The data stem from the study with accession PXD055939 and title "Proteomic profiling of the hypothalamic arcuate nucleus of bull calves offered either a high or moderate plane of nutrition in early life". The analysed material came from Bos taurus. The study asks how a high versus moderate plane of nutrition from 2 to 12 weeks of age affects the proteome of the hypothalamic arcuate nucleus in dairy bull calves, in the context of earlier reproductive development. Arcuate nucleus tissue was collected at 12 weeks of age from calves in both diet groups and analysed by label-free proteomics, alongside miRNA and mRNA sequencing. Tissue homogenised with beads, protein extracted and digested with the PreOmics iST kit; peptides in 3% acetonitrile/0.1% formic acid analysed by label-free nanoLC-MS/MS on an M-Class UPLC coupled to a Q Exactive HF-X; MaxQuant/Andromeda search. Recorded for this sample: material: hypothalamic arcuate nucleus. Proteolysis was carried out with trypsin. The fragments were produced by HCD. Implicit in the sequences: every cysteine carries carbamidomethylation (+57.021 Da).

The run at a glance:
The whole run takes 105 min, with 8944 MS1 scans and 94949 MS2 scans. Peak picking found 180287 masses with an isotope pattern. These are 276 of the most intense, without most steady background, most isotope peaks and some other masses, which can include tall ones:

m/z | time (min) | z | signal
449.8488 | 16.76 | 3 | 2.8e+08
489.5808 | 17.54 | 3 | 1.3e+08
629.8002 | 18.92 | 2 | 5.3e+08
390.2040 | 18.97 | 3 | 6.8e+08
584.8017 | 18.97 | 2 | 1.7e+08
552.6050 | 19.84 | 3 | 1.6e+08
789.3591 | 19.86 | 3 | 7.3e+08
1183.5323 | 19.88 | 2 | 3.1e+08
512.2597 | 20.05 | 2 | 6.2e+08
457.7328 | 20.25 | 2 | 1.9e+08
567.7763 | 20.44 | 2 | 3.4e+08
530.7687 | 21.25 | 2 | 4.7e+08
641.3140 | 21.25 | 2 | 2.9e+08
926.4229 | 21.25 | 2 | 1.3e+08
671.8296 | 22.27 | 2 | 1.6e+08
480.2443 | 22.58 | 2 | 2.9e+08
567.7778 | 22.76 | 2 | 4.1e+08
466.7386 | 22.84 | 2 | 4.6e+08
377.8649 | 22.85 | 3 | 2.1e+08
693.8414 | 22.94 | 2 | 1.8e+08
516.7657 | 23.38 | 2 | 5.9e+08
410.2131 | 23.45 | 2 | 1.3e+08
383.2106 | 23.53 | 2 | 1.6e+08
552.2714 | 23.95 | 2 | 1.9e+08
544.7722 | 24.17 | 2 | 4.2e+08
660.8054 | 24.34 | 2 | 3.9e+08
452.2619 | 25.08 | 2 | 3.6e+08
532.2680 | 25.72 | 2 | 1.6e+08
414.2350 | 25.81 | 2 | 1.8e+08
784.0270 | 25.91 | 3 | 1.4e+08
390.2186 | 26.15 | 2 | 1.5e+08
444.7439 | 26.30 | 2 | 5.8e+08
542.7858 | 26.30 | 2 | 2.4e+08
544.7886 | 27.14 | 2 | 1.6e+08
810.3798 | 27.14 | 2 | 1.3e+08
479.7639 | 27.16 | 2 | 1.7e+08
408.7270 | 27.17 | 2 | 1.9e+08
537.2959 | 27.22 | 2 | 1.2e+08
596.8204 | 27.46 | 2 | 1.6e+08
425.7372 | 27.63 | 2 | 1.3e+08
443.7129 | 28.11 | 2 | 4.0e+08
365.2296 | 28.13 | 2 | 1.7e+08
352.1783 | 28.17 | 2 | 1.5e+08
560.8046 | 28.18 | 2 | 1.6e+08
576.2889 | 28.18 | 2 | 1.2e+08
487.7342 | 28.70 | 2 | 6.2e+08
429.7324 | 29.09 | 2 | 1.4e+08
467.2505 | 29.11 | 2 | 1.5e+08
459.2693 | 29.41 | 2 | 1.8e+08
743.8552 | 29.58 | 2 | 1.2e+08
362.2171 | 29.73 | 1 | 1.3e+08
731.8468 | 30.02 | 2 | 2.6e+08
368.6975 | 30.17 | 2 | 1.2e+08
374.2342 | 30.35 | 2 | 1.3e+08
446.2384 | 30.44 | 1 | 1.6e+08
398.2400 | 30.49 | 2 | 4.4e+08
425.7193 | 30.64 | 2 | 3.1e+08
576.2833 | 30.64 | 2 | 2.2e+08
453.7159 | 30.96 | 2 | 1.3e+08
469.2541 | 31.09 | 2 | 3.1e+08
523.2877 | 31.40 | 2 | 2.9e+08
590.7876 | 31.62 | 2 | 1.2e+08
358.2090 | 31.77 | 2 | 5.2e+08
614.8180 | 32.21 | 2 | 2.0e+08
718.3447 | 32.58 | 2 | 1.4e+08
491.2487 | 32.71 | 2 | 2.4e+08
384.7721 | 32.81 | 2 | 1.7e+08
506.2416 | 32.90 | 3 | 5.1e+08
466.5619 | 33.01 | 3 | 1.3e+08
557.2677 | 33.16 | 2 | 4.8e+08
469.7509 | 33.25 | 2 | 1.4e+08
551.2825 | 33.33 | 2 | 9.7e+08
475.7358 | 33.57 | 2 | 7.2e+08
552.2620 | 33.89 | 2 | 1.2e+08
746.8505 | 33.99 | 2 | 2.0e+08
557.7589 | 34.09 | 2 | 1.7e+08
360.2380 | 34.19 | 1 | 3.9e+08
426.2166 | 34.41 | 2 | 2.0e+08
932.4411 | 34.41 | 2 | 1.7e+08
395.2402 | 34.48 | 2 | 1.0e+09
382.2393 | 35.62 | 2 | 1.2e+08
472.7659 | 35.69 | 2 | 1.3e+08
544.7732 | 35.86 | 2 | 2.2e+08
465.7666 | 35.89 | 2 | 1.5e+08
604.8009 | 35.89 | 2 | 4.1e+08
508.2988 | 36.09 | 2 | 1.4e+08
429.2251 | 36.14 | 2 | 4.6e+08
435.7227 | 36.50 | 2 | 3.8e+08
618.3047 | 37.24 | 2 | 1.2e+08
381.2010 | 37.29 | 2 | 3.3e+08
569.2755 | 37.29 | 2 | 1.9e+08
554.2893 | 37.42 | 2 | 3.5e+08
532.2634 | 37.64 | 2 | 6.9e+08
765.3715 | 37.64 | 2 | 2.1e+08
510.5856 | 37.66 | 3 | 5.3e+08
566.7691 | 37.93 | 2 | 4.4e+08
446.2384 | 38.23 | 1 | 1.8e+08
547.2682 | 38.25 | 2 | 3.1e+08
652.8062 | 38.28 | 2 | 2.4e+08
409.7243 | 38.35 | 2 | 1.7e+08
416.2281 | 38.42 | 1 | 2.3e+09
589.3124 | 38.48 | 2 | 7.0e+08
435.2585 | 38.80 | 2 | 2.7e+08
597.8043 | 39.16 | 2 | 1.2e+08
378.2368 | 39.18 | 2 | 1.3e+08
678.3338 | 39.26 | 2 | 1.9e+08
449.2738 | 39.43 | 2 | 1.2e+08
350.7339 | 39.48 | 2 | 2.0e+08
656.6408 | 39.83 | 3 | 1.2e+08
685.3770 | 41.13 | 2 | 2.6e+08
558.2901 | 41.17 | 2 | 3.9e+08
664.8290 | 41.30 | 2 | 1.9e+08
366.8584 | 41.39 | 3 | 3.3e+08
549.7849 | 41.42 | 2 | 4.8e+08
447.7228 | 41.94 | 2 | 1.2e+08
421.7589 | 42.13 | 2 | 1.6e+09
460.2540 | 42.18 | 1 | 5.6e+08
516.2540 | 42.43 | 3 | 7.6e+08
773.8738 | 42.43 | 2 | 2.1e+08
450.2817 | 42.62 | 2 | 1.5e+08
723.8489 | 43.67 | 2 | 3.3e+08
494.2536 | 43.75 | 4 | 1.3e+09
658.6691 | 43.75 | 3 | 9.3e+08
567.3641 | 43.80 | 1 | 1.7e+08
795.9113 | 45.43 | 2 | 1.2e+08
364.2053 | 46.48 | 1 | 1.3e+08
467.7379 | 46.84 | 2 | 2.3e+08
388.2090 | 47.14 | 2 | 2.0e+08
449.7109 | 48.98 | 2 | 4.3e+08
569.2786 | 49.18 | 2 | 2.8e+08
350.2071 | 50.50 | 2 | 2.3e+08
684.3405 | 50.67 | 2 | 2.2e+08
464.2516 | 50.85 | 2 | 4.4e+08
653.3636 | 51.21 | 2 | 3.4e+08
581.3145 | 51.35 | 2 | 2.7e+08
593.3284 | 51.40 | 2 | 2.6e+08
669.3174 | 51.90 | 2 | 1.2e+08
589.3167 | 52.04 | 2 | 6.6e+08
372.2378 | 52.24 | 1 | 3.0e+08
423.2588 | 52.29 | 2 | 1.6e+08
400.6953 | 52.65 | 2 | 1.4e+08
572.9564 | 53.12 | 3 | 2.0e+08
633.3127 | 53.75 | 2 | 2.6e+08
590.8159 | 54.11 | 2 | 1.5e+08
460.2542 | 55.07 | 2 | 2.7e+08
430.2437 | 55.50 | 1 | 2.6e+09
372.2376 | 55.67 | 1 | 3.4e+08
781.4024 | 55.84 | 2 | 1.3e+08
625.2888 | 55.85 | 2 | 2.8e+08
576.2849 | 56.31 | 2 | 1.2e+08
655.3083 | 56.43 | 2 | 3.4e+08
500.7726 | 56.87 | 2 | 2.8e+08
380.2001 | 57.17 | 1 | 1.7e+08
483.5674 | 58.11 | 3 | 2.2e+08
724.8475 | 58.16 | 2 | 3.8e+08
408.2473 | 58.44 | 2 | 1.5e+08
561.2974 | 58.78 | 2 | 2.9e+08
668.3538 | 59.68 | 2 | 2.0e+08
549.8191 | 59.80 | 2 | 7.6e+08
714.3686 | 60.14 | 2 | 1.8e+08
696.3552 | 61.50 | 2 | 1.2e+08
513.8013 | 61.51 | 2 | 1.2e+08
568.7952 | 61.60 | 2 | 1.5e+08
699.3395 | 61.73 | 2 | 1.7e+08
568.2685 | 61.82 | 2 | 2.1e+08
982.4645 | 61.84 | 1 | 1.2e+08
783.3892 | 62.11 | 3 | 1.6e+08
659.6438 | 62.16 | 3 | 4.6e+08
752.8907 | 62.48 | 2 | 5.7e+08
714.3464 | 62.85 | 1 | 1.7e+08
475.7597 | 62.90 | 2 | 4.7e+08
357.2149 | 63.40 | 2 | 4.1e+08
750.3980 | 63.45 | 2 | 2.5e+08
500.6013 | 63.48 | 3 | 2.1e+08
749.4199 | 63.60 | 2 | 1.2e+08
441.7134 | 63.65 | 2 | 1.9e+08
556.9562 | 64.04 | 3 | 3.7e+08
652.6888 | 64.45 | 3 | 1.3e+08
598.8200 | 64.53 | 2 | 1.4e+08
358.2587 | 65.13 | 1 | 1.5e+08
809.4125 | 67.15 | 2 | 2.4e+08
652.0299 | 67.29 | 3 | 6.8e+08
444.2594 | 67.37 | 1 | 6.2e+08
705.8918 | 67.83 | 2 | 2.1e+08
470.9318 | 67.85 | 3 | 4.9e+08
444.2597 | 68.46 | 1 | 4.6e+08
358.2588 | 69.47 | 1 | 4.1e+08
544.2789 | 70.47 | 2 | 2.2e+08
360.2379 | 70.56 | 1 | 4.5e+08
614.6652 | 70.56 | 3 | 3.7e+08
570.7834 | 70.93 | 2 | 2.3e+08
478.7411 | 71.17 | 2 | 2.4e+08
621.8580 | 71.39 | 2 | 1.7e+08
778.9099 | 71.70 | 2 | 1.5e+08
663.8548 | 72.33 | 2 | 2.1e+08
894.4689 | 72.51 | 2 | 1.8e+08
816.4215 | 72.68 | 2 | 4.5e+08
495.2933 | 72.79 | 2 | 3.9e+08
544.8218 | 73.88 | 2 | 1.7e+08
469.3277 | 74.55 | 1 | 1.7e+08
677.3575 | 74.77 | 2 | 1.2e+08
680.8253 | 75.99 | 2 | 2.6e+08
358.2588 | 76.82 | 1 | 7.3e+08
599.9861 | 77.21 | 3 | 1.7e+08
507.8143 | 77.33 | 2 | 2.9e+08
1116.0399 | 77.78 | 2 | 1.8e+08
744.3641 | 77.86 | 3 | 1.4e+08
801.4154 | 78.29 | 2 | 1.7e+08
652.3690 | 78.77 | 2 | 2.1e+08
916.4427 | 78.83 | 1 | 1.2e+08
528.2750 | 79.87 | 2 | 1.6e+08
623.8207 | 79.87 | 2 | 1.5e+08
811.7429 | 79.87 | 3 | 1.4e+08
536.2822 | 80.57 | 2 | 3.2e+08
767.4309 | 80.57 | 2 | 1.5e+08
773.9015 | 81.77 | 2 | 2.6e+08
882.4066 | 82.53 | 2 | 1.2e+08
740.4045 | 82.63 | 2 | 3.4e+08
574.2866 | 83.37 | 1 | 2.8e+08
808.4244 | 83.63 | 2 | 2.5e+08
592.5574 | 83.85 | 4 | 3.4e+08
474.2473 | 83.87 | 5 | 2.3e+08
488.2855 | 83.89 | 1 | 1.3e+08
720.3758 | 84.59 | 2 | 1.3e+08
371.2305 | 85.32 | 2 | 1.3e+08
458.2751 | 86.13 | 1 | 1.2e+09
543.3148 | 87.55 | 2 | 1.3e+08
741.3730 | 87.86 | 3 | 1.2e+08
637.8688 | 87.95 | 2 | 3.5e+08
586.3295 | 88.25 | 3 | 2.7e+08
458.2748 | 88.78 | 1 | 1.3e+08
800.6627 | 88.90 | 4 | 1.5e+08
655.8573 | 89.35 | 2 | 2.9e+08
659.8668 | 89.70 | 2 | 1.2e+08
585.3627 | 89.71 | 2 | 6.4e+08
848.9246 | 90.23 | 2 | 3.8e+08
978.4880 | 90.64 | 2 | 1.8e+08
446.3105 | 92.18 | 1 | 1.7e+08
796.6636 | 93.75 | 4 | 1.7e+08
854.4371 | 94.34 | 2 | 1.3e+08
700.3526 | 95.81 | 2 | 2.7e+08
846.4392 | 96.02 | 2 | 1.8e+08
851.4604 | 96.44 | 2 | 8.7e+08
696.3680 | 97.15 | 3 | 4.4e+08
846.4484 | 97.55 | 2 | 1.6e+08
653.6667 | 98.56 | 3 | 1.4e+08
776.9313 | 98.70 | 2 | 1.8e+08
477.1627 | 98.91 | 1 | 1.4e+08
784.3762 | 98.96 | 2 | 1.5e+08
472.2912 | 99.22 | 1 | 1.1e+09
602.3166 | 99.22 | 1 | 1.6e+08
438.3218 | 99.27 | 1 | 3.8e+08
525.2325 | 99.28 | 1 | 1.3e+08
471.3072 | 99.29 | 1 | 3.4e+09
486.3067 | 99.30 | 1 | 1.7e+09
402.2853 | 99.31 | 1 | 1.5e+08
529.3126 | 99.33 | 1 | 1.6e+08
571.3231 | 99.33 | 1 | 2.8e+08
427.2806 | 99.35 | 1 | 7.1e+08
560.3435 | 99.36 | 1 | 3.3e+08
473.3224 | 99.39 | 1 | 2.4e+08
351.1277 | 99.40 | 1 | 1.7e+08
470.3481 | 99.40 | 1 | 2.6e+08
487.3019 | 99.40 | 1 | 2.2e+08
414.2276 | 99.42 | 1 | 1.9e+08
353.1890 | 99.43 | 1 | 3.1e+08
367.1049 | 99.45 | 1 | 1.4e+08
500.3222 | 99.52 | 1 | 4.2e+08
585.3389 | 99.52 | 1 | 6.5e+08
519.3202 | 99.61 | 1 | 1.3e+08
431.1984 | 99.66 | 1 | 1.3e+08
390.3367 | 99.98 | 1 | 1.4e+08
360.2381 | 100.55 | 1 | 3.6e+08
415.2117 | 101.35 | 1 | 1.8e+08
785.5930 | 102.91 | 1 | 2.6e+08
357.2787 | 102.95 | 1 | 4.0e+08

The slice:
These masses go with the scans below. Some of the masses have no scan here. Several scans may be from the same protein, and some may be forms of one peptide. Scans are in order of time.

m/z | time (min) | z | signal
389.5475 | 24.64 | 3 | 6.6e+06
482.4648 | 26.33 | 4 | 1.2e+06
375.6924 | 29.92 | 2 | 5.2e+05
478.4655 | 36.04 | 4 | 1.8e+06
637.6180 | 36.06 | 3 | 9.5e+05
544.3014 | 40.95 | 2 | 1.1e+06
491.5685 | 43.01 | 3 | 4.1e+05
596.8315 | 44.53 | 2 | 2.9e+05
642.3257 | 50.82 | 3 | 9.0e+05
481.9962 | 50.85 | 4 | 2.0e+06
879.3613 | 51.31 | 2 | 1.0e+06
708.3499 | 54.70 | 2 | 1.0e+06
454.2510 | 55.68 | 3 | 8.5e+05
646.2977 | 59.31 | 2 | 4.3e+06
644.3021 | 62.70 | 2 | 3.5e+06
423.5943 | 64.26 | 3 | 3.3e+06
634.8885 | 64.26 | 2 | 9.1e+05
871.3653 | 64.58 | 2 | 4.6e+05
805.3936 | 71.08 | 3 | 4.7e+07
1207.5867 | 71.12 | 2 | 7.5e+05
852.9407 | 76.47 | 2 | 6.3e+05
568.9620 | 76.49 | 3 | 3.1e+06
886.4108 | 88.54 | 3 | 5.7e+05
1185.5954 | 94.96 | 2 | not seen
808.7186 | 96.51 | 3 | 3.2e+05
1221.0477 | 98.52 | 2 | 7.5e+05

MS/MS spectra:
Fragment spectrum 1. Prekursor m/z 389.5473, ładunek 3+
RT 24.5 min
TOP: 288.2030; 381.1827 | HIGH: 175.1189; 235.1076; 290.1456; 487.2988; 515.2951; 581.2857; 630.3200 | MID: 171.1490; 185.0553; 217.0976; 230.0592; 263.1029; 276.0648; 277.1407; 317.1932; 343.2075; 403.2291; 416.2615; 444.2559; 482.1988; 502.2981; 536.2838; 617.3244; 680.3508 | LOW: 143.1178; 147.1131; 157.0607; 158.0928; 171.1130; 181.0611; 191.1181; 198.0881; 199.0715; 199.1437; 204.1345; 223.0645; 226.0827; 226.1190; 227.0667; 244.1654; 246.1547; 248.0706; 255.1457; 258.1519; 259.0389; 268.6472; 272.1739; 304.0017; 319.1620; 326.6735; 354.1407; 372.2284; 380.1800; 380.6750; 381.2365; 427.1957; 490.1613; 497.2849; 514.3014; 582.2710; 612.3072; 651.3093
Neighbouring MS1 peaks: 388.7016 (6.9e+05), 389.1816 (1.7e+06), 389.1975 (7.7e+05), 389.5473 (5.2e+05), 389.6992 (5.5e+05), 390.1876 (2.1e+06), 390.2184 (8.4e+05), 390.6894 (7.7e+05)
Fragment assignments:
mz,ion
158.0928,y1-NH3
175.1189,y1
199.0715,b2-H2O
246.1547,y2
317.1932,y3
354.1407,b3
416.2615,y4
482.1988,b4
487.2988,y5
Possible peptides:
- SEHQVVAVAAR (prob. 99%)
From: Trans-1,2-dihydrobenzene-1,2-diol dehydrogenase (DHDH, Q148L6)
Probable co-eluting peptide: FDATAPR (2+), giving b2 263.1029, y2 272.1739, y3 343.2075, y4 444.2559, y5 515.2951, y6 630.3200

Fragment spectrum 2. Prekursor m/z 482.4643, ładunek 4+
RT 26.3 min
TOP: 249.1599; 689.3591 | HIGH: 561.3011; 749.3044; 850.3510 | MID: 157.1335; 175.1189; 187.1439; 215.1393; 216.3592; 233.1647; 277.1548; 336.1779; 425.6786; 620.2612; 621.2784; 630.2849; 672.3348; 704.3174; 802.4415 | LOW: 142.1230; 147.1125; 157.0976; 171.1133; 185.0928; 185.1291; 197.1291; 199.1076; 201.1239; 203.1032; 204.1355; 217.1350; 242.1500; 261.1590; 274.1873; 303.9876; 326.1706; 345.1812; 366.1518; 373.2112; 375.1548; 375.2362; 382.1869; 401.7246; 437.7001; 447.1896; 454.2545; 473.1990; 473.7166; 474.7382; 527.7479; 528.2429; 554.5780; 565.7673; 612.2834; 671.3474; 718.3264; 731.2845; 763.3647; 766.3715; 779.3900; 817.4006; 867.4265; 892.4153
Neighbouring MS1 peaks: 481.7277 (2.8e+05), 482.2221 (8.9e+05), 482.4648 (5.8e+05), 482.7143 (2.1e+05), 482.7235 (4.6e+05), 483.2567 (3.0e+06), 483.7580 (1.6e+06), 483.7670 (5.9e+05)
Fragment assignments:
mz,ion
157.0976,a2
175.1189,y1
185.0928,b2
382.1869,y7(2+)
437.7001,y8-NH3(2+)
454.2545,y4
527.7479,y9(2+)
612.2834,b6
763.3647,y7
Possible peptides:
- SPPGLCNM(+15.99)YQDGHHAAR (prob. 90%)
From: Myelin basic protein (MBP, A0ABI0P6E6)
Probable co-eluting peptide: YLQGETVR (2+), giving y2 274.1873, b2 277.1548, y3 375.2362, y5 561.3011, y6 689.3591, y7 802.4415

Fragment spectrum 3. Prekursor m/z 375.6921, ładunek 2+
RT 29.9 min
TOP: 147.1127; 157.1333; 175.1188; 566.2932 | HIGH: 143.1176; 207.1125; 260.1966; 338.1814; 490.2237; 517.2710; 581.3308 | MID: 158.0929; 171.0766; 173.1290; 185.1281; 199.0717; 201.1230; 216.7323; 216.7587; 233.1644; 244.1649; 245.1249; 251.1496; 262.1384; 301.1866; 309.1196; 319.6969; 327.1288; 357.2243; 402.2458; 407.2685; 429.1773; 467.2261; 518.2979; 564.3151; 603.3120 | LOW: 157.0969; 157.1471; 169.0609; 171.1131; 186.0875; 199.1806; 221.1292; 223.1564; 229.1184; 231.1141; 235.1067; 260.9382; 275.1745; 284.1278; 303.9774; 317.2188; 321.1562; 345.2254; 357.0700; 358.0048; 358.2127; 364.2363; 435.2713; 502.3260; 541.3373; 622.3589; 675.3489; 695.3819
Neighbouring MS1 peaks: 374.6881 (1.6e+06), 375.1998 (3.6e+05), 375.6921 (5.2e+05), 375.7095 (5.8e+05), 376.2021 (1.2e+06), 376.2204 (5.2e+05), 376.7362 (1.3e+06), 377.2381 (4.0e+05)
Fragment assignments: none
Possible peptides: unknown

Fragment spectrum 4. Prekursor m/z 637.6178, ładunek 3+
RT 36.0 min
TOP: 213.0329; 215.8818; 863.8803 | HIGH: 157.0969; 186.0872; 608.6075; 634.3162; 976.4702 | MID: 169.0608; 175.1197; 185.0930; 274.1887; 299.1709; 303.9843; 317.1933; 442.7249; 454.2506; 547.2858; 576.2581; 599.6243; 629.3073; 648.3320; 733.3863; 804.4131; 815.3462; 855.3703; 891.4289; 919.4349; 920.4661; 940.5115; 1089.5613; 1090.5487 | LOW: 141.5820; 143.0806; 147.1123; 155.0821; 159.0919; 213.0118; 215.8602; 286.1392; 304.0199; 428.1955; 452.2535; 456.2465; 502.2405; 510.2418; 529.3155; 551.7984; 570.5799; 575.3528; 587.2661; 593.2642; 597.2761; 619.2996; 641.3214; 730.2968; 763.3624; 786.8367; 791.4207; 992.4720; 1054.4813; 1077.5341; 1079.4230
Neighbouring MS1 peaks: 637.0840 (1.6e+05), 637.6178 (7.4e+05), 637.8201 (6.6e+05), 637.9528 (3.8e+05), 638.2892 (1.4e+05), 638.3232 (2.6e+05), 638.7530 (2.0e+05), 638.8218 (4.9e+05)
Against scan 2, the neutral mass is about 16.00 Da lighter. The peaks in common include that scan's b2, y1, y4 and y7.
Fragment assignments:
mz,ion
157.0969,a2
175.1197,y1
185.0930,b2
317.1933,y3
428.1955,int PGLC
452.2535,b5
454.2506,y4
576.2581,y15(3+)
593.2642,y10(2+)
608.6075,y16(3+)
648.3320,y6
730.2968,y12(2+)
763.3624,y7
786.8367,y13(2+)
815.3462,y14(2+)
855.3703,y15-NH3(2+)
863.8803,y15(2+)
891.4289,y8
1054.4813,y9
Possible peptides:
- SPPGLCNMYQDGHHAAR (prob. 99%)
From: Myelin basic protein (MBP, A0ABI0P6E6)
Probable co-eluting peptide: GQLGDAVSGTDVR (2+), giving b2 186.0872, y2 274.1887, b3 299.1709, y5 547.2858, y6 634.3162, b7 641.3214, y7 733.3863, y10 976.4702

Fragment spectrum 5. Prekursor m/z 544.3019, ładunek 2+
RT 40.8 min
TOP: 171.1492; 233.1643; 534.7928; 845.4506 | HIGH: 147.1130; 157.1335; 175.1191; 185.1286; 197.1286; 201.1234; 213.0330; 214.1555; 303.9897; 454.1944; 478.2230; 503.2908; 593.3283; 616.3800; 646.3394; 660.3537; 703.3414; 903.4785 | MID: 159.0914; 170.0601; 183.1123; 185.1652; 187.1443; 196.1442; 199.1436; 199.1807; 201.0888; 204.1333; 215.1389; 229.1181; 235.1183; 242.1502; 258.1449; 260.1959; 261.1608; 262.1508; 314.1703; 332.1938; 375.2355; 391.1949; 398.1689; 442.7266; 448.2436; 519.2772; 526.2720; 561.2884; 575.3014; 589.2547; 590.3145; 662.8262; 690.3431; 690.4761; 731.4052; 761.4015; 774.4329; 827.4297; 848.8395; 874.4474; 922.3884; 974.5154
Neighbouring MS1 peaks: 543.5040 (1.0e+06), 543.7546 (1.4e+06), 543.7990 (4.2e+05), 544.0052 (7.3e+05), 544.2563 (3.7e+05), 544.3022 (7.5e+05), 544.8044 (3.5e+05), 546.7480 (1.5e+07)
Fragment assignments:
mz,ion
147.1130,y1
157.1335,a2
185.1286,b2
258.1449,y2-H2O
314.1703,b3
448.2436,y4
519.2772,y5
590.3145,y6
774.4329,y8
903.4785,y9
974.5154,y10
Possible peptides:
- LAEALAAATEK (prob. 99%)
From: Tudor-interacting repair regulator protein (NUDT16L1, Q3MHX9)

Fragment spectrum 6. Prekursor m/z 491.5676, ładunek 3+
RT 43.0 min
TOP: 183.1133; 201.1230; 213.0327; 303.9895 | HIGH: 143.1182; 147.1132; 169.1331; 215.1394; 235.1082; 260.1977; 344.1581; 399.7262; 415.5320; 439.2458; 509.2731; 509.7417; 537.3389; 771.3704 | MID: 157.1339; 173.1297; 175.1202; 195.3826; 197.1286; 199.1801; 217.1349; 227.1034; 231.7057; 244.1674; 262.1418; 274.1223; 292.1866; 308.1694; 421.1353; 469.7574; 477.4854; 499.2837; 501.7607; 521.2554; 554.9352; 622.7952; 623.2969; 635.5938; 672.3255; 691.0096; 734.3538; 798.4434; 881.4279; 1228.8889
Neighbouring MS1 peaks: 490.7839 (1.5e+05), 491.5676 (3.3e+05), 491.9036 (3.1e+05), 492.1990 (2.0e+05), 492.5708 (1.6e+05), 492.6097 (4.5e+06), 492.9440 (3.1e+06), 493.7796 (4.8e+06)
Fragment assignments:
mz,ion
147.1132,y1
201.1230,a2
260.1977,y2
415.5320,y10(3+)
509.7417,y8(2+)
622.7952,y10(2+)
623.2969,y10(2+) iso1
672.3255,y11(2+)
734.3538,y6
881.4279,y7
Possible peptides:
- EVPEHFSEEELK (prob. 99%)
From: tRNA methyltransferase 10 homolog C (TRMT10C, Q2KI45)

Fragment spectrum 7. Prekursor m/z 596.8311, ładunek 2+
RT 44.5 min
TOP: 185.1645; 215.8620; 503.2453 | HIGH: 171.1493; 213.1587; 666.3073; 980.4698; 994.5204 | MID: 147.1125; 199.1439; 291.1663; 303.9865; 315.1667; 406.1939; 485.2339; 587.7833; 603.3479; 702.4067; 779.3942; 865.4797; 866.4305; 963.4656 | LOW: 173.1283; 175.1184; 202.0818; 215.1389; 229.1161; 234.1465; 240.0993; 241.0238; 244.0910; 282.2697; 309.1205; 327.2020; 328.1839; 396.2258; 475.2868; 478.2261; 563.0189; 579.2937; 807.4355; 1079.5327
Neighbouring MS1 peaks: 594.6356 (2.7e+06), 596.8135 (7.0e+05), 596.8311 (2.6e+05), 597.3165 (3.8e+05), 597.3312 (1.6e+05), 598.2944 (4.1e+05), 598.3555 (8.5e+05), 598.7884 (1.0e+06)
Fragment assignments:
mz,ion
147.1125,y1
171.1493,a2
199.1439,b2
328.1839,b3
475.2868,y4
603.3479,y5
702.4067,y6
865.4797,y7
994.5204,y8
Possible peptides:
- VVEYVQSLQK (prob. 99%)
From: Geranylgeranyl transferase type-2 subunit beta (RABGGTB, Q5E9B3)

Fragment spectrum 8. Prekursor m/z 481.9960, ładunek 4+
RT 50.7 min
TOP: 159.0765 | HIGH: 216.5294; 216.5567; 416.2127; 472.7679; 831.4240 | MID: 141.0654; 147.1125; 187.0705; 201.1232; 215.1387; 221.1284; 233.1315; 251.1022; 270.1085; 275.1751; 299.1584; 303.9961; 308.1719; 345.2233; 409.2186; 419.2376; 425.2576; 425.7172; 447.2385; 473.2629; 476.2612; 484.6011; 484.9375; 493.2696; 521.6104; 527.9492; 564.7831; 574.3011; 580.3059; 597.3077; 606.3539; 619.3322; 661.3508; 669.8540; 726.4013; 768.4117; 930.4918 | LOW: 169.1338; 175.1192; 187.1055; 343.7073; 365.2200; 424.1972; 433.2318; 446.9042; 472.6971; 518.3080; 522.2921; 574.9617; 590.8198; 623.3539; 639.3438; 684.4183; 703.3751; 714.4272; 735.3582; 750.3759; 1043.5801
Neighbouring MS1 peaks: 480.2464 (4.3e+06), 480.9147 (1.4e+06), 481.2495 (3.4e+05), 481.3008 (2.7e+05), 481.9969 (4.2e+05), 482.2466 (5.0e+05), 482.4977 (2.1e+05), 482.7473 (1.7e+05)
Fragment assignments:
mz,ion
159.0765,a2
175.1192,y1
187.0705,b2
215.1387,int LT
299.1584,y5(2+)
308.1719,int GHL
345.2233,y3
409.2186,int LTGH
416.2127,y7(2+)
446.9042,y12(3+)
447.2385,y12(3+) iso1
484.6011,y13(3+)
484.9375,y13(3+) iso1
522.2921,y9(2+)
580.3059,y16(3+)
590.8198,y10(2+)
597.3077,y5
619.3322,y11(2+)
661.3508,y12-NH3(2+)
669.8540,y12(2+)
726.4013,y13(2+)
831.4240,y7
930.4918,y8
1043.5801,y9
Possible peptides:
- DAGTELTGHLVPHHDGLR (prob. 99%)
From: Cadherin EGF LAG seven-pass G-type receptor 2 (CELSR2, G3MXZ5)

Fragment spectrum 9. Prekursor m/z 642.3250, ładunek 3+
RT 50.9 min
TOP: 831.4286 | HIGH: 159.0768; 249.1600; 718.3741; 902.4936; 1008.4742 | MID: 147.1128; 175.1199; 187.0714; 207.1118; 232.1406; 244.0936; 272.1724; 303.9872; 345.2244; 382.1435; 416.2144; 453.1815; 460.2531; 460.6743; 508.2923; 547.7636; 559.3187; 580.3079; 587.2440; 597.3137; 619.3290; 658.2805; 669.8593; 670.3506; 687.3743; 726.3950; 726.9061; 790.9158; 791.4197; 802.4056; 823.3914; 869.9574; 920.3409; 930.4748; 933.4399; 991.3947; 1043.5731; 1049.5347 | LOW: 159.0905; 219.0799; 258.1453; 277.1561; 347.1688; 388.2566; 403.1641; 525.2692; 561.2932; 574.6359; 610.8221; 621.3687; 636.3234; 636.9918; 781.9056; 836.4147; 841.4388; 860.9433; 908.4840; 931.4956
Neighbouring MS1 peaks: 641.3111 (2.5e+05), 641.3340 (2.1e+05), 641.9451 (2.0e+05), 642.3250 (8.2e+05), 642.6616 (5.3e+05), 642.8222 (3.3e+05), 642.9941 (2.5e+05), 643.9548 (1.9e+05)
The same neutral mass as scan 8, in a different charge state and at about the same time. The peaks in common include that scan's y7, y7(2+), y8, y9, y11(2+), y12(2+), y13(2+) and y16(3+).
Fragment assignments:
mz,ion
159.0768,a2
175.1199,y1
187.0714,b2
244.0936,b3
345.2244,y3
416.2144,y7(2+)
460.2531,y4
561.2932,y15(3+)
580.3079,y16(3+)
597.3137,y5
610.8221,y11-NH3(2+)
619.3290,y11(2+)
636.3234,parent-H2O(3+)
669.8593,y12(2+)
726.3950,y13(2+)
781.9056,y14-H2O(2+)
790.9158,y14(2+)
791.4197,y14(2+) iso1
831.4286,y7
841.4388,y15(2+)
860.9433,y16-H2O(2+)
869.9574,y16(2+)
930.4748,y8
1043.5731,y9
Possible peptides:
- DAGTELTGHLVPHHDGLR (prob. 99%)
From: Cadherin EGF LAG seven-pass G-type receptor 2 (CELSR2, G3MXZ5)

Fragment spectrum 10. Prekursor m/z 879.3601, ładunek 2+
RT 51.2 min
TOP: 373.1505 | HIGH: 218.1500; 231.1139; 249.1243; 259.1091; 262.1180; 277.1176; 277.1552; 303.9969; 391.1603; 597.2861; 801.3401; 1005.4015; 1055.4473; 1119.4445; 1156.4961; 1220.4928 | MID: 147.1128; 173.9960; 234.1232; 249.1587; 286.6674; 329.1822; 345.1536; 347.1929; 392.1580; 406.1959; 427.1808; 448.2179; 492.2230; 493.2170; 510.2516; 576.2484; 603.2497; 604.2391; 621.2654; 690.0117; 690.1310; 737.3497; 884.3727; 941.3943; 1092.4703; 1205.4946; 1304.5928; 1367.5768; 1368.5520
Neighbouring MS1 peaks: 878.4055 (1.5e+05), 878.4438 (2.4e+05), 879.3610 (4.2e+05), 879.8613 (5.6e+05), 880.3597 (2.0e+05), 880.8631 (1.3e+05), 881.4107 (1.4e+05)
Fragment assignments:
mz,ion
147.1128,y1
218.1500,y2
234.1232,int FN-CO
249.1243,a2
259.1091,b2-H2O
262.1180,int FN
277.1176,b2
329.1822,y3-H2O
347.1929,y3
373.1505,b3-H2O
391.1603,b3
510.2516,y4
597.2861,y5
621.2654,b5-H2O
737.3497,y7-CH4SO
801.3401,y7
1005.4015,y9
1055.4473,y10-CH4SO
1119.4445,y10
1156.4961,y11-CH4SO
1220.4928,y11
Possible peptides:
- EFNFTNGM(+15.99)GM(+15.99)SYEAK (prob. 99%)
From: Trans-1,2-dihydrobenzene-1,2-diol dehydrogenase (DHDH, Q148L6)

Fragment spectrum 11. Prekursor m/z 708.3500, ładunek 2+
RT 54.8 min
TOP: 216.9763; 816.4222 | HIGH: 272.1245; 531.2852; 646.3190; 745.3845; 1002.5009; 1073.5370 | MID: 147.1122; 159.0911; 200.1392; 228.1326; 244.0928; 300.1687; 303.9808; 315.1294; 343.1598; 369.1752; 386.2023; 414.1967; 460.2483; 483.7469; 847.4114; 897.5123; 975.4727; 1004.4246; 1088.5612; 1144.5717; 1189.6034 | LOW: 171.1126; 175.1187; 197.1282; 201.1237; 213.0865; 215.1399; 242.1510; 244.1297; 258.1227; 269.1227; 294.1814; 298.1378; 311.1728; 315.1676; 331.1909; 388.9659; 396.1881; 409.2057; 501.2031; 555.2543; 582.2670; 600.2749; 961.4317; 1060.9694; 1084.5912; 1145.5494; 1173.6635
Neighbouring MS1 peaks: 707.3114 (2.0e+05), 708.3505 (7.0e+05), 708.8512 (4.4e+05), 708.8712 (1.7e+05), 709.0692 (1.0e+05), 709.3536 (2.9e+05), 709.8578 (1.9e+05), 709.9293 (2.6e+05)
Fragment assignments:
mz,ion
147.1122,y1
159.0911,Imm-W
171.1126,int VA
242.1510,int VAA
244.0928,int DAG
244.1297,a3
258.1227,int AW
272.1245,b3
315.1676,a4
343.1598,b4
386.2023,y3-NH3
396.1881,b5-H2O
414.1967,b5
460.2483,y4
531.2852,y5
582.2670,b6-H2O
600.2749,b6
646.3190,y6
745.3845,y7
816.4222,y8
1002.5009,y9
1073.5370,y10
1144.5717,y11
Possible peptides:
- GDVAAWAVDAGQQK (prob. 99%)
From: Thyrotropin releasing hormone (A0A2V2)

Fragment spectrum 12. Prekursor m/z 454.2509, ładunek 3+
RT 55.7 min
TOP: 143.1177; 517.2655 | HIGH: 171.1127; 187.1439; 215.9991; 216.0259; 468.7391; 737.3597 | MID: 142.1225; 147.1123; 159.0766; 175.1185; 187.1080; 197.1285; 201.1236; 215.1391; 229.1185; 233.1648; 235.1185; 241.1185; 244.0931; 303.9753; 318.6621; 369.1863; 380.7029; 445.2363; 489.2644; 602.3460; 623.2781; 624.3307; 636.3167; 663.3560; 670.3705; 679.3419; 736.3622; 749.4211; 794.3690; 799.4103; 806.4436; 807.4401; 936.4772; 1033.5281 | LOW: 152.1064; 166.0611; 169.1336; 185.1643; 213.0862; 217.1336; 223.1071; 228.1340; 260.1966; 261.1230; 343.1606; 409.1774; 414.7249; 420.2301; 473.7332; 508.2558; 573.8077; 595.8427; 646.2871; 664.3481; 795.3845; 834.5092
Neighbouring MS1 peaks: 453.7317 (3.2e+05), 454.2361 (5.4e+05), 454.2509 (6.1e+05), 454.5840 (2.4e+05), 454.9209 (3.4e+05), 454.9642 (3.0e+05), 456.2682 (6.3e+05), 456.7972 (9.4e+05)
Fragment assignments:
mz,ion
147.1123,y1
187.1439,a2
197.1285,b2-H2O
215.1391,b2
260.1966,y2
414.7249,b7(2+)
420.2301,y3
468.7391,y7(2+)
508.2558,y8-H2O(2+)
517.2655,y8(2+)
573.8077,y9(2+)
624.3307,y10(2+)
670.3705,y5
799.4103,y6
936.4772,y7
1033.5281,y8
Possible peptides:
- LTLPHEHLCLK (prob. 99%)
From: Cadherin EGF LAG seven-pass G-type receptor 2 (CELSR2, G3MXZ5)

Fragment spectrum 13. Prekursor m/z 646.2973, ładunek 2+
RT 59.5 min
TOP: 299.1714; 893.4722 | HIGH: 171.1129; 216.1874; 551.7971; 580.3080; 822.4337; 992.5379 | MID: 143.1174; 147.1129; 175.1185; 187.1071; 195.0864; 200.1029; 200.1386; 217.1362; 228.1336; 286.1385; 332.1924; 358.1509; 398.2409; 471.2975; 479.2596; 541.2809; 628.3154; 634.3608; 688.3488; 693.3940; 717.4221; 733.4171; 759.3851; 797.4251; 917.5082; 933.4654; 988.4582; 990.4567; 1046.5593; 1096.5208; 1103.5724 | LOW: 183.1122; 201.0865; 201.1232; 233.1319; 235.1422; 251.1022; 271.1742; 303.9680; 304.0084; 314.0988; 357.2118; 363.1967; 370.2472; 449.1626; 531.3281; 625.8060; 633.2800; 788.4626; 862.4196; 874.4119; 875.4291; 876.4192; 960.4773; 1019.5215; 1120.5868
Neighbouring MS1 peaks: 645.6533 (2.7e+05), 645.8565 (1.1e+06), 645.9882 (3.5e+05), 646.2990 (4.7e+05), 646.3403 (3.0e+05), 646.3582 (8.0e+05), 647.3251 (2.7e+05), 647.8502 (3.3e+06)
Fragment assignments:
mz,ion
147.1129,y1
314.0988,b3-H2O
634.3608,y5
797.4251,y6
960.4773,y7
Possible peptides:
- ESDYYNM(+15.99)LLK (prob. 90%)
From: AP-1 complex subunit beta-1 (AP2B1, Q08DS7)
Probable co-eluting peptide: VAQVAEITFGQK (2+), giving b2 171.1129, b3 299.1714, y3 332.1924, b4 398.2409, y4 479.2596, y5 580.3080, y6 693.3940, y7 822.4337, y8 893.4722, y9 992.5379

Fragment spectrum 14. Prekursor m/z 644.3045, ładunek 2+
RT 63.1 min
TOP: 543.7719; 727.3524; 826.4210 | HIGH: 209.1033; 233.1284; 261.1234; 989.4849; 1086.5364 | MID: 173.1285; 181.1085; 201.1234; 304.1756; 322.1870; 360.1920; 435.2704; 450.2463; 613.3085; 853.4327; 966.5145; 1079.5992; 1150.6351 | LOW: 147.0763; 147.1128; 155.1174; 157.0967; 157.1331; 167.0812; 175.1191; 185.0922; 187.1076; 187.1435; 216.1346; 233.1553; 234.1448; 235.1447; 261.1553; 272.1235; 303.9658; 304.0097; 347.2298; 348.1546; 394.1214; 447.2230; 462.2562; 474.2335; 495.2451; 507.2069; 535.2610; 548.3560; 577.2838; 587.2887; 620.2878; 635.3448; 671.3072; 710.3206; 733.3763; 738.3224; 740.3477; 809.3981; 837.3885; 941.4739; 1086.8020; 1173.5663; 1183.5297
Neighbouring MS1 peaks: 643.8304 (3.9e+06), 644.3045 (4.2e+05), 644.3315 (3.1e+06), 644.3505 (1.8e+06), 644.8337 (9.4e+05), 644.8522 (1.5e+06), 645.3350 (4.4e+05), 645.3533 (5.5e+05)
Fragment assignments: none
Possible peptides: unidentified

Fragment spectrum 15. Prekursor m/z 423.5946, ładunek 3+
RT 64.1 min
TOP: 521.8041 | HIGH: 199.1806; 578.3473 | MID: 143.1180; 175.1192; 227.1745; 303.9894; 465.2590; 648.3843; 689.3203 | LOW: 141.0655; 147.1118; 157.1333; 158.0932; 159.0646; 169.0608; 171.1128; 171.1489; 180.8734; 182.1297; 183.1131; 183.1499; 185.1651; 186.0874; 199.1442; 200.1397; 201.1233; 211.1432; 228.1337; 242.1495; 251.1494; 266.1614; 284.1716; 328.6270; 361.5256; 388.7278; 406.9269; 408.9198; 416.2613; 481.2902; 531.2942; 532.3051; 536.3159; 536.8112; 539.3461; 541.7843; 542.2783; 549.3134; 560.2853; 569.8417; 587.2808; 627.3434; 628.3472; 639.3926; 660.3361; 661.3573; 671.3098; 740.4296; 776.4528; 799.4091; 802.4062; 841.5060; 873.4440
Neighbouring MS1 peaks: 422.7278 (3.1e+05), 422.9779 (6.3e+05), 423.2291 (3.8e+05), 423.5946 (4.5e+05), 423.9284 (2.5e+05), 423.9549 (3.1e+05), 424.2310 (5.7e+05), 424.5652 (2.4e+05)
Fragment assignments:
mz,ion
158.0932,y1-NH3
175.1192,y1
199.1806,a2
227.1745,b2
242.1495,int LQ
416.2613,y3
465.2590,y7(2+)
521.8041,y8(2+)
531.2942,y4
569.8417,y9-NH3(2+)
578.3473,y9(2+)
660.3361,y5
799.4091,y6-NH3
Possible peptides:
- LLLLREDLQR (prob. 99%)
From: Thyrotropin releasing hormone (A0A2V2)

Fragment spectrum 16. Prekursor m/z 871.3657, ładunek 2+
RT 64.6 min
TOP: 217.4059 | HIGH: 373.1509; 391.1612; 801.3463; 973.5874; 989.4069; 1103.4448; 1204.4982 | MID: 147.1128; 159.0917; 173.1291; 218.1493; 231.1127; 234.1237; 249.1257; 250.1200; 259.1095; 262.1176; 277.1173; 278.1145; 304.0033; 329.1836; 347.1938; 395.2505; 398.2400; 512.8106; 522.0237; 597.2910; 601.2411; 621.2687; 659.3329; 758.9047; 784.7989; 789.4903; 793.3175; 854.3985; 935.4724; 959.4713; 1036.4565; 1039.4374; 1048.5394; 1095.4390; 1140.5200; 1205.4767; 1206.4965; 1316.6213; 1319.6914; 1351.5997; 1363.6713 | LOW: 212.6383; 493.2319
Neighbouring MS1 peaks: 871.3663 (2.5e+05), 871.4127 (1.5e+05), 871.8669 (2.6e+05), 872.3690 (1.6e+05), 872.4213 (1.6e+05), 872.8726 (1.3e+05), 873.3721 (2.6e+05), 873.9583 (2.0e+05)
Against scan 10, the neutral mass is about 15.99 Da lighter. Shared peaks include that scan's b2, b3, y1, y2, y3, y5 and y7. Moved by the same mass: that scan's y9 to 989.4069, y10 to 1103.4448, y11 to 1204.4982.
Fragment assignments:
mz,ion
147.1128,y1
218.1493,y2
249.1257,a2
259.1095,b2-H2O
277.1173,b2
329.1836,y3-H2O
347.1938,y3
373.1509,b3-H2O
391.1612,b3
493.2319,y4-NH3
597.2910,y5
621.2687,b5-H2O
793.3175,b7-NH3
801.3463,y7
989.4069,y9
1103.4448,y10
1204.4982,y11
Possible peptides:
- EFNFTNGMGM(+15.99)SYEAK (prob. 98%)
From: Trans-1,2-dihydrobenzene-1,2-diol dehydrogenase (DHDH, Q148L6)

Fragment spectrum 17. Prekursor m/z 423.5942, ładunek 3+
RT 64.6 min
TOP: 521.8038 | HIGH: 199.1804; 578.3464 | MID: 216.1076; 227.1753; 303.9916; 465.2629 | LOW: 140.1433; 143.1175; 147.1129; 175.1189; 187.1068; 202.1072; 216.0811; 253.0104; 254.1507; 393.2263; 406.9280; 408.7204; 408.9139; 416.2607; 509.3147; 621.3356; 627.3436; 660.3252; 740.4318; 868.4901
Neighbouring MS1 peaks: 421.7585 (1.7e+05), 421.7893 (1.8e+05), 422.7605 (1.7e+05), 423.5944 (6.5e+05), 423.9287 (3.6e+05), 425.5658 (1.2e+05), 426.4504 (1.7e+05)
The same precursor as scan 15. The peaks in common include scan 15's b2, y1, y3, y5, y7(2+), y8(2+) and y9(2+).
Fragment assignments:
mz,ion
175.1189,y1
199.1804,a2
227.1753,b2
408.7204,y6(2+)
416.2607,y3
465.2629,y7(2+)
521.8038,y8(2+)
578.3464,y9(2+)
660.3252,y5
Possible peptides:
- LLLLREDLQR (prob. 99%)
From: Thyrotropin releasing hormone (A0A2V2)

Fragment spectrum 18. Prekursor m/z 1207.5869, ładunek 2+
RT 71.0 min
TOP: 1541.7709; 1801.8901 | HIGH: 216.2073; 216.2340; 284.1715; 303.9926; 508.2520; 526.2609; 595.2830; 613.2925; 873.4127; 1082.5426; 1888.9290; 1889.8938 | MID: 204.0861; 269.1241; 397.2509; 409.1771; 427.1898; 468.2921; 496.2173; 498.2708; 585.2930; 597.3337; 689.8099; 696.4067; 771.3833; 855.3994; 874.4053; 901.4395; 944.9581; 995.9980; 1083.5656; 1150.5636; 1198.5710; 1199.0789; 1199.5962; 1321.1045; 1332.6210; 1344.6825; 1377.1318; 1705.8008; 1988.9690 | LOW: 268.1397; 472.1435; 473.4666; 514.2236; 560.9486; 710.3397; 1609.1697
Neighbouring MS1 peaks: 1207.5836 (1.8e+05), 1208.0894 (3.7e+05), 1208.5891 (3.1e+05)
Fragment assignments:
mz,ion
269.1241,b4
284.1715,y2
397.2509,y3
409.1771,b6-H2O
427.1898,b6
468.2921,y4
508.2520,b7-H2O
526.2609,b7
595.2830,b8-H2O
597.3337,y5
613.2925,b8
696.4067,y6
710.3397,b9
771.3833,y14(2+)
855.3994,b10-H2O
873.4127,b10
901.4395,y16(2+)
944.9581,y17(2+)
1082.5426,y10
1150.5636,y22(2+)
1198.5710,parent-H2O(2+)
1199.0789,parent-NH3(2+)
1332.6210,b14
1541.7709,y14
1801.8901,y16
Possible peptides:
- GGPGSAVSPYPTFNPSSDVEALHK (prob. 99%)
From: Annexin A1 (ANXA1, P46193)

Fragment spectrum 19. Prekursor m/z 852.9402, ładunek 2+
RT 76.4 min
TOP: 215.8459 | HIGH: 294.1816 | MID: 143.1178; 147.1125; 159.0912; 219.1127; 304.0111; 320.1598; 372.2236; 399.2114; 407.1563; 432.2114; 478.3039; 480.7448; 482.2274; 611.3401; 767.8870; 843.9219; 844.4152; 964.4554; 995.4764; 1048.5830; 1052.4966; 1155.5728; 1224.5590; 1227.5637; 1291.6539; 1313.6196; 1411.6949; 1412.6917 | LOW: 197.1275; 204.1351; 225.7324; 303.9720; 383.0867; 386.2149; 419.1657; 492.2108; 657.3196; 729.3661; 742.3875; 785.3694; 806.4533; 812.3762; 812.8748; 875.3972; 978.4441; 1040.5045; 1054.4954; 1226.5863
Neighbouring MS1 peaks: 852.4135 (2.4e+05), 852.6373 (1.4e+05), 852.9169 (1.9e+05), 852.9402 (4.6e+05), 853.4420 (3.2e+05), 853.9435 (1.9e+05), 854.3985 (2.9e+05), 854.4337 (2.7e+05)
Fragment assignments:
mz,ion
143.1178,a2
147.1125,y1
159.0912,Imm-W
294.1816,y2
478.3039,y4
767.8870,y13(2+)
806.4533,y7
843.9219,parent-H2O(2+)
844.4152,parent-NH3(2+)
1048.5830,y9
1227.5637,b11
1291.6539,y11
1411.6949,b13
1412.6917,b13 iso1
Possible peptides:
- AVGWNELEGRDAIFK (prob. 99%)
From: Pterin-4-alpha-carbinolamine dehydratase (PCBD1, Q3ZBD3)

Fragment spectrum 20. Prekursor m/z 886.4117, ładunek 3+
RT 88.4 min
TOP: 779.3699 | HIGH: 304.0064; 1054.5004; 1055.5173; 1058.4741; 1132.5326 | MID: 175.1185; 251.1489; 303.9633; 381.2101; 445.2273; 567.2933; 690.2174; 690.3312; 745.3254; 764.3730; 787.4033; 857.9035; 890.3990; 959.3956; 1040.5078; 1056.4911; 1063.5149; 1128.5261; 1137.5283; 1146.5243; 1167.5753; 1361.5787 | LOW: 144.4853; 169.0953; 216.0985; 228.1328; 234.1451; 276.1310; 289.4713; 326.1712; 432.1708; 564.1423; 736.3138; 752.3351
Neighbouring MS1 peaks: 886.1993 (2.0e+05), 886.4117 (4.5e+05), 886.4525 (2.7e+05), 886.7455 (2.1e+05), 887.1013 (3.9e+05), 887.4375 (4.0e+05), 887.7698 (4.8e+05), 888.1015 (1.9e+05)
Fragment assignments:
mz,ion
216.0985,int SQ
234.1451,y2
381.2101,y3
432.1708,int SESQ
567.2933,y4
736.3138,b13-H2O(2+)
745.3254,b13(2+)
779.3699,y6
890.3990,y7-NH3
959.3956,b8
1054.5004,y8
1058.4741,b9
1167.5753,y9
1361.5787,b12
Possible peptides:
- LREDQDDSVSESQIFQPDWFSK with an M+1 precursor (prob. 90%)
From: Thyrotropin releasing hormone (A0A2V2)

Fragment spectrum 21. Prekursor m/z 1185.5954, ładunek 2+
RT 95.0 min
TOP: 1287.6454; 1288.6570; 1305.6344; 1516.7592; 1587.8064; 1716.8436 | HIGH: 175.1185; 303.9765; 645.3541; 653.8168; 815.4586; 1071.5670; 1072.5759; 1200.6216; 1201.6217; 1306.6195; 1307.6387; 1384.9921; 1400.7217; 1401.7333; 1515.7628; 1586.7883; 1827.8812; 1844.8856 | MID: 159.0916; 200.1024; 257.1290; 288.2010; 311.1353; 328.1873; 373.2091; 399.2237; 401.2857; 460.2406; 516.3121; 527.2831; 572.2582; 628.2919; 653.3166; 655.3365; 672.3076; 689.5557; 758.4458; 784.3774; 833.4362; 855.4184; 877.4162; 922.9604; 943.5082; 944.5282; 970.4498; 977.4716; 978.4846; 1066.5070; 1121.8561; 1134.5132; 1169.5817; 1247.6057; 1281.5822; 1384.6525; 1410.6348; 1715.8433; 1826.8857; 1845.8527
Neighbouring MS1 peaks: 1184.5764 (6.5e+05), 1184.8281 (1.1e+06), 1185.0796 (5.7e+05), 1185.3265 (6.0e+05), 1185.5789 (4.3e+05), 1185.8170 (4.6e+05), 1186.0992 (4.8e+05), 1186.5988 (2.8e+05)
Fragment assignments:
mz,ion
175.1185,y1
288.2010,y2
328.1873,b3
399.2237,b4
401.2857,y3
516.3121,y4
527.2831,b5
645.3541,y5
655.3365,b6
758.4458,y6
784.3774,b7
815.4586,y7
855.4184,b8
943.5082,y8
970.4498,b9
977.4716,y17-H2O(2+)
1066.5070,b10-NH3
1071.5670,y9
1072.5759,y9 iso1
1200.6216,y10
1201.6217,y10 iso1
1281.5822,b12-H2O
1287.6454,y11
1288.6570,y11 iso1
1400.7217,y12
1401.7333,y12 iso1
1410.6348,b13-NH3
1515.7628,y13
1586.7883,y14
1715.8433,y15
1826.8857,y16-NH3
1827.8812,y16-NH3 iso1
Possible peptides:
- LDVAQQEADLSEQQGLEDLLR (prob. 99%)
From: Thyrotropin releasing hormone (A0A2V2)

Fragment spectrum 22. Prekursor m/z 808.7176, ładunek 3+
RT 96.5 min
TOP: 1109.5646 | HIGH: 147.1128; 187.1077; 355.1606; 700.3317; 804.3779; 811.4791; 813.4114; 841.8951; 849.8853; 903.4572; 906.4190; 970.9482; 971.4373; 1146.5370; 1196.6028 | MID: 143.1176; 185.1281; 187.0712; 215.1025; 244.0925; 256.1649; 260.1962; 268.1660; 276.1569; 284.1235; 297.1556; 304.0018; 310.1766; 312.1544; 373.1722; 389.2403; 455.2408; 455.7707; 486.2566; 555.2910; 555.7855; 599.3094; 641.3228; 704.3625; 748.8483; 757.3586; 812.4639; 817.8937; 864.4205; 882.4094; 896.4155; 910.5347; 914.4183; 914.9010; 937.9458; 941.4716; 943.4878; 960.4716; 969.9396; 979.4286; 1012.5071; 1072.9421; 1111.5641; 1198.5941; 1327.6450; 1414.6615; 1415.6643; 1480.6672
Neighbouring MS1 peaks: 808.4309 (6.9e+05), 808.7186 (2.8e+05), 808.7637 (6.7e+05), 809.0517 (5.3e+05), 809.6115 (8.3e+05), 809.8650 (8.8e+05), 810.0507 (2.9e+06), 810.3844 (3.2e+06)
Fragment assignments:
mz,ion
147.1128,y1
187.1077,a2
215.1025,b2
260.1962,y2
284.1235,b3-H2O
312.1544,int PDV
355.1606,b4-H2O
373.1722,b4
389.2403,y3
486.2566,b5
864.4205,y15-CH4SO(2+)
896.4155,y15(2+)
937.9458,y16-CH4SO(2+)
969.9396,y16(2+)
1146.5370,y20-NH3(2+)
1480.6672,y12
Possible peptides:
- DVSALFPDVVNCM(+15.99)QTDNLELK (prob. 90%)
From: a variant or close relative of AP-1 complex subunit beta-1 (AP2B1, Q08DS7)
Probable co-eluting peptide: IAALQSAGVVVSMSPAQLGTTMYK (3+), giving b2 185.1281, b3 256.1649, y2 310.1766, y6 700.3317, y7 813.4114, b10 910.5347, y8 941.4716, y9 1012.5071, y10 1109.5646, y11 1196.6028, y12 1327.6450, y13 1414.6615

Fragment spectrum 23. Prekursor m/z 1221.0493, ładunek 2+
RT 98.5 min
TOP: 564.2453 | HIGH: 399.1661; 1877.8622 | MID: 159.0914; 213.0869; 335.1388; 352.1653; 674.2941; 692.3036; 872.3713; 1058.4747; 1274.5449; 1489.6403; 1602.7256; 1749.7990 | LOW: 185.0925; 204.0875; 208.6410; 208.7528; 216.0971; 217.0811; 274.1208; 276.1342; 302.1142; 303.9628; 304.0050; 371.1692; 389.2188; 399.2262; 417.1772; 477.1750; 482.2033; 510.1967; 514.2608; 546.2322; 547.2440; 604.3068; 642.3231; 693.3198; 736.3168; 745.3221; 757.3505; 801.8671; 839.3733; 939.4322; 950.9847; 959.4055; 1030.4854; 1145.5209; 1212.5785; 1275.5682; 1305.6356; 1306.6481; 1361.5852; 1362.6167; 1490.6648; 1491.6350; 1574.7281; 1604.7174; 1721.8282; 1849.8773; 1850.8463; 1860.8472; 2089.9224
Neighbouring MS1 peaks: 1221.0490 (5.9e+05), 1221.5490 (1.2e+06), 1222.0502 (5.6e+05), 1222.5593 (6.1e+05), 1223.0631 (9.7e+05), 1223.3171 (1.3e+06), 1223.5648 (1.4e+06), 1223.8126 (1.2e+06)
Fragment assignments:
mz,ion
159.0914,Imm-W
185.0925,int PD-CO
213.0869,int PD
216.0971,int SQ
217.0811,int SE
274.1208,int DW-CO
276.1342,int FQ
302.1142,int DW
352.1653,y2
389.2188,int QIF
399.1661,int PDW
514.2608,b4
546.2322,y4-H2O
564.2453,y4
642.3231,b5
674.2941,y5-H2O
692.3036,y5
736.3168,b13-H2O(2+)
745.3221,b13(2+)
757.3505,b6
801.8671,b14(2+)
839.3733,y6
872.3713,b7
939.4322,b16(2+)
959.4055,b8
1030.4854,a9
1058.4747,b9
1145.5209,b10
1274.5449,b11
1361.5852,b12
1489.6403,b13
1574.7281,a14
1602.7256,b14
1749.7990,b15
1860.8472,b16-NH3
1877.8622,b16
2089.9224,b18
Possible peptides:
- LREDQDDSVSESQIFQPDWF (prob. 99%)
From: Thyrotropin releasing hormone (A0A2V2)

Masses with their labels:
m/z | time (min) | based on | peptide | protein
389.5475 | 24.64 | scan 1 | SEHQVVAVAAR | DHDH
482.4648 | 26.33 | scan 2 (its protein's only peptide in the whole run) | SPPGLCNM(+15.99)YQDGHHAAR | MBP (rests on one peptide)
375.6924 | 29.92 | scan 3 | unknown | -
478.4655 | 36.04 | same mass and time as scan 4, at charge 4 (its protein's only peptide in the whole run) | SPPGLCNMYQDGHHAAR | MBP (rests on one peptide)
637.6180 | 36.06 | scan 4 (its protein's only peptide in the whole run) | SPPGLCNMYQDGHHAAR | MBP (rests on one peptide)
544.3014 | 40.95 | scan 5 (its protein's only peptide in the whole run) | LAEALAAATEK | NUDT16L1 (rests on one peptide)
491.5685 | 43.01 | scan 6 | EVPEHFSEEELK | TRMT10C
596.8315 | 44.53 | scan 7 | VVEYVQSLQK | RABGGTB
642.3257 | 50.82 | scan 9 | DAGTELTGHLVPHHDGLR | CELSR2
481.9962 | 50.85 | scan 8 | DAGTELTGHLVPHHDGLR | CELSR2
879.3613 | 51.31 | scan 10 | EFNFTNGM(+15.99)GM(+15.99)SYEAK | DHDH
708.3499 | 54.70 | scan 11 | GDVAAWAVDAGQQK | Thyrotropin releasing hormone (A0A2V2)
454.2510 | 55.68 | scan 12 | LTLPHEHLCLK | CELSR2
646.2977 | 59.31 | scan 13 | ESDYYNM(+15.99)LLK | AP2B1
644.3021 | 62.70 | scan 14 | unknown | -
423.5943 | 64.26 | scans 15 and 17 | LLLLREDLQR | Thyrotropin releasing hormone (A0A2V2)
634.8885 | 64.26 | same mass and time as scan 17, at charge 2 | LLLLREDLQR | Thyrotropin releasing hormone (A0A2V2)
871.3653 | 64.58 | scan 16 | EFNFTNGMGM(+15.99)SYEAK | DHDH
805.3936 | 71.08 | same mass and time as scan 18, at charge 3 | GGPGSAVSPYPTFNPSSDVEALHK | ANXA1
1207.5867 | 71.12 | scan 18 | GGPGSAVSPYPTFNPSSDVEALHK | ANXA1
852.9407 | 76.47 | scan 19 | AVGWNELEGRDAIFK | PCBD1
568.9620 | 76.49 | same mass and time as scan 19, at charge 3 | AVGWNELEGRDAIFK | PCBD1
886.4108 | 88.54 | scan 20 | LREDQDDSVSESQIFQPDWFSK with an M+1 precursor | Thyrotropin releasing hormone (A0A2V2)
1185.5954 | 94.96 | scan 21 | LDVAQQEADLSEQQGLEDLLR | Thyrotropin releasing hormone (A0A2V2)
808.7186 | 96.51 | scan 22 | DVSALFPDVVNCM(+15.99)QTDNLELK | a variant or close relative of AP2B1
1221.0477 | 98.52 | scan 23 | LREDQDDSVSESQIFQPDWF | Thyrotropin releasing hormone (A0A2V2)

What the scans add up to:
- Scans 1, 10 and 16: 2 peptides of Trans-1,2-dihydrobenzene-1,2-diol dehydrogenase (DHDH, Q148L6). These scans cover residues 27-37 and 277-291 of its 335 residues.
- Scans 8, 9 and 12: 2 peptides of Cadherin EGF LAG seven-pass G-type receptor 2 (CELSR2, G3MXZ5). These scans cover residues 71-88 and 126-136 of its 3013 residues.
- Scans 11, 15, 17, 20, 21 and 23: 5 peptides of Thyrotropin releasing hormone (A0A2V2). These scans cover residues 154-174, 179-210 and 247-260 of its 369 residues.
- Scans 13 and 22: 2 peptides of AP-1 complex subunit beta-1 (AP2B1, Q08DS7) or of its close relatives.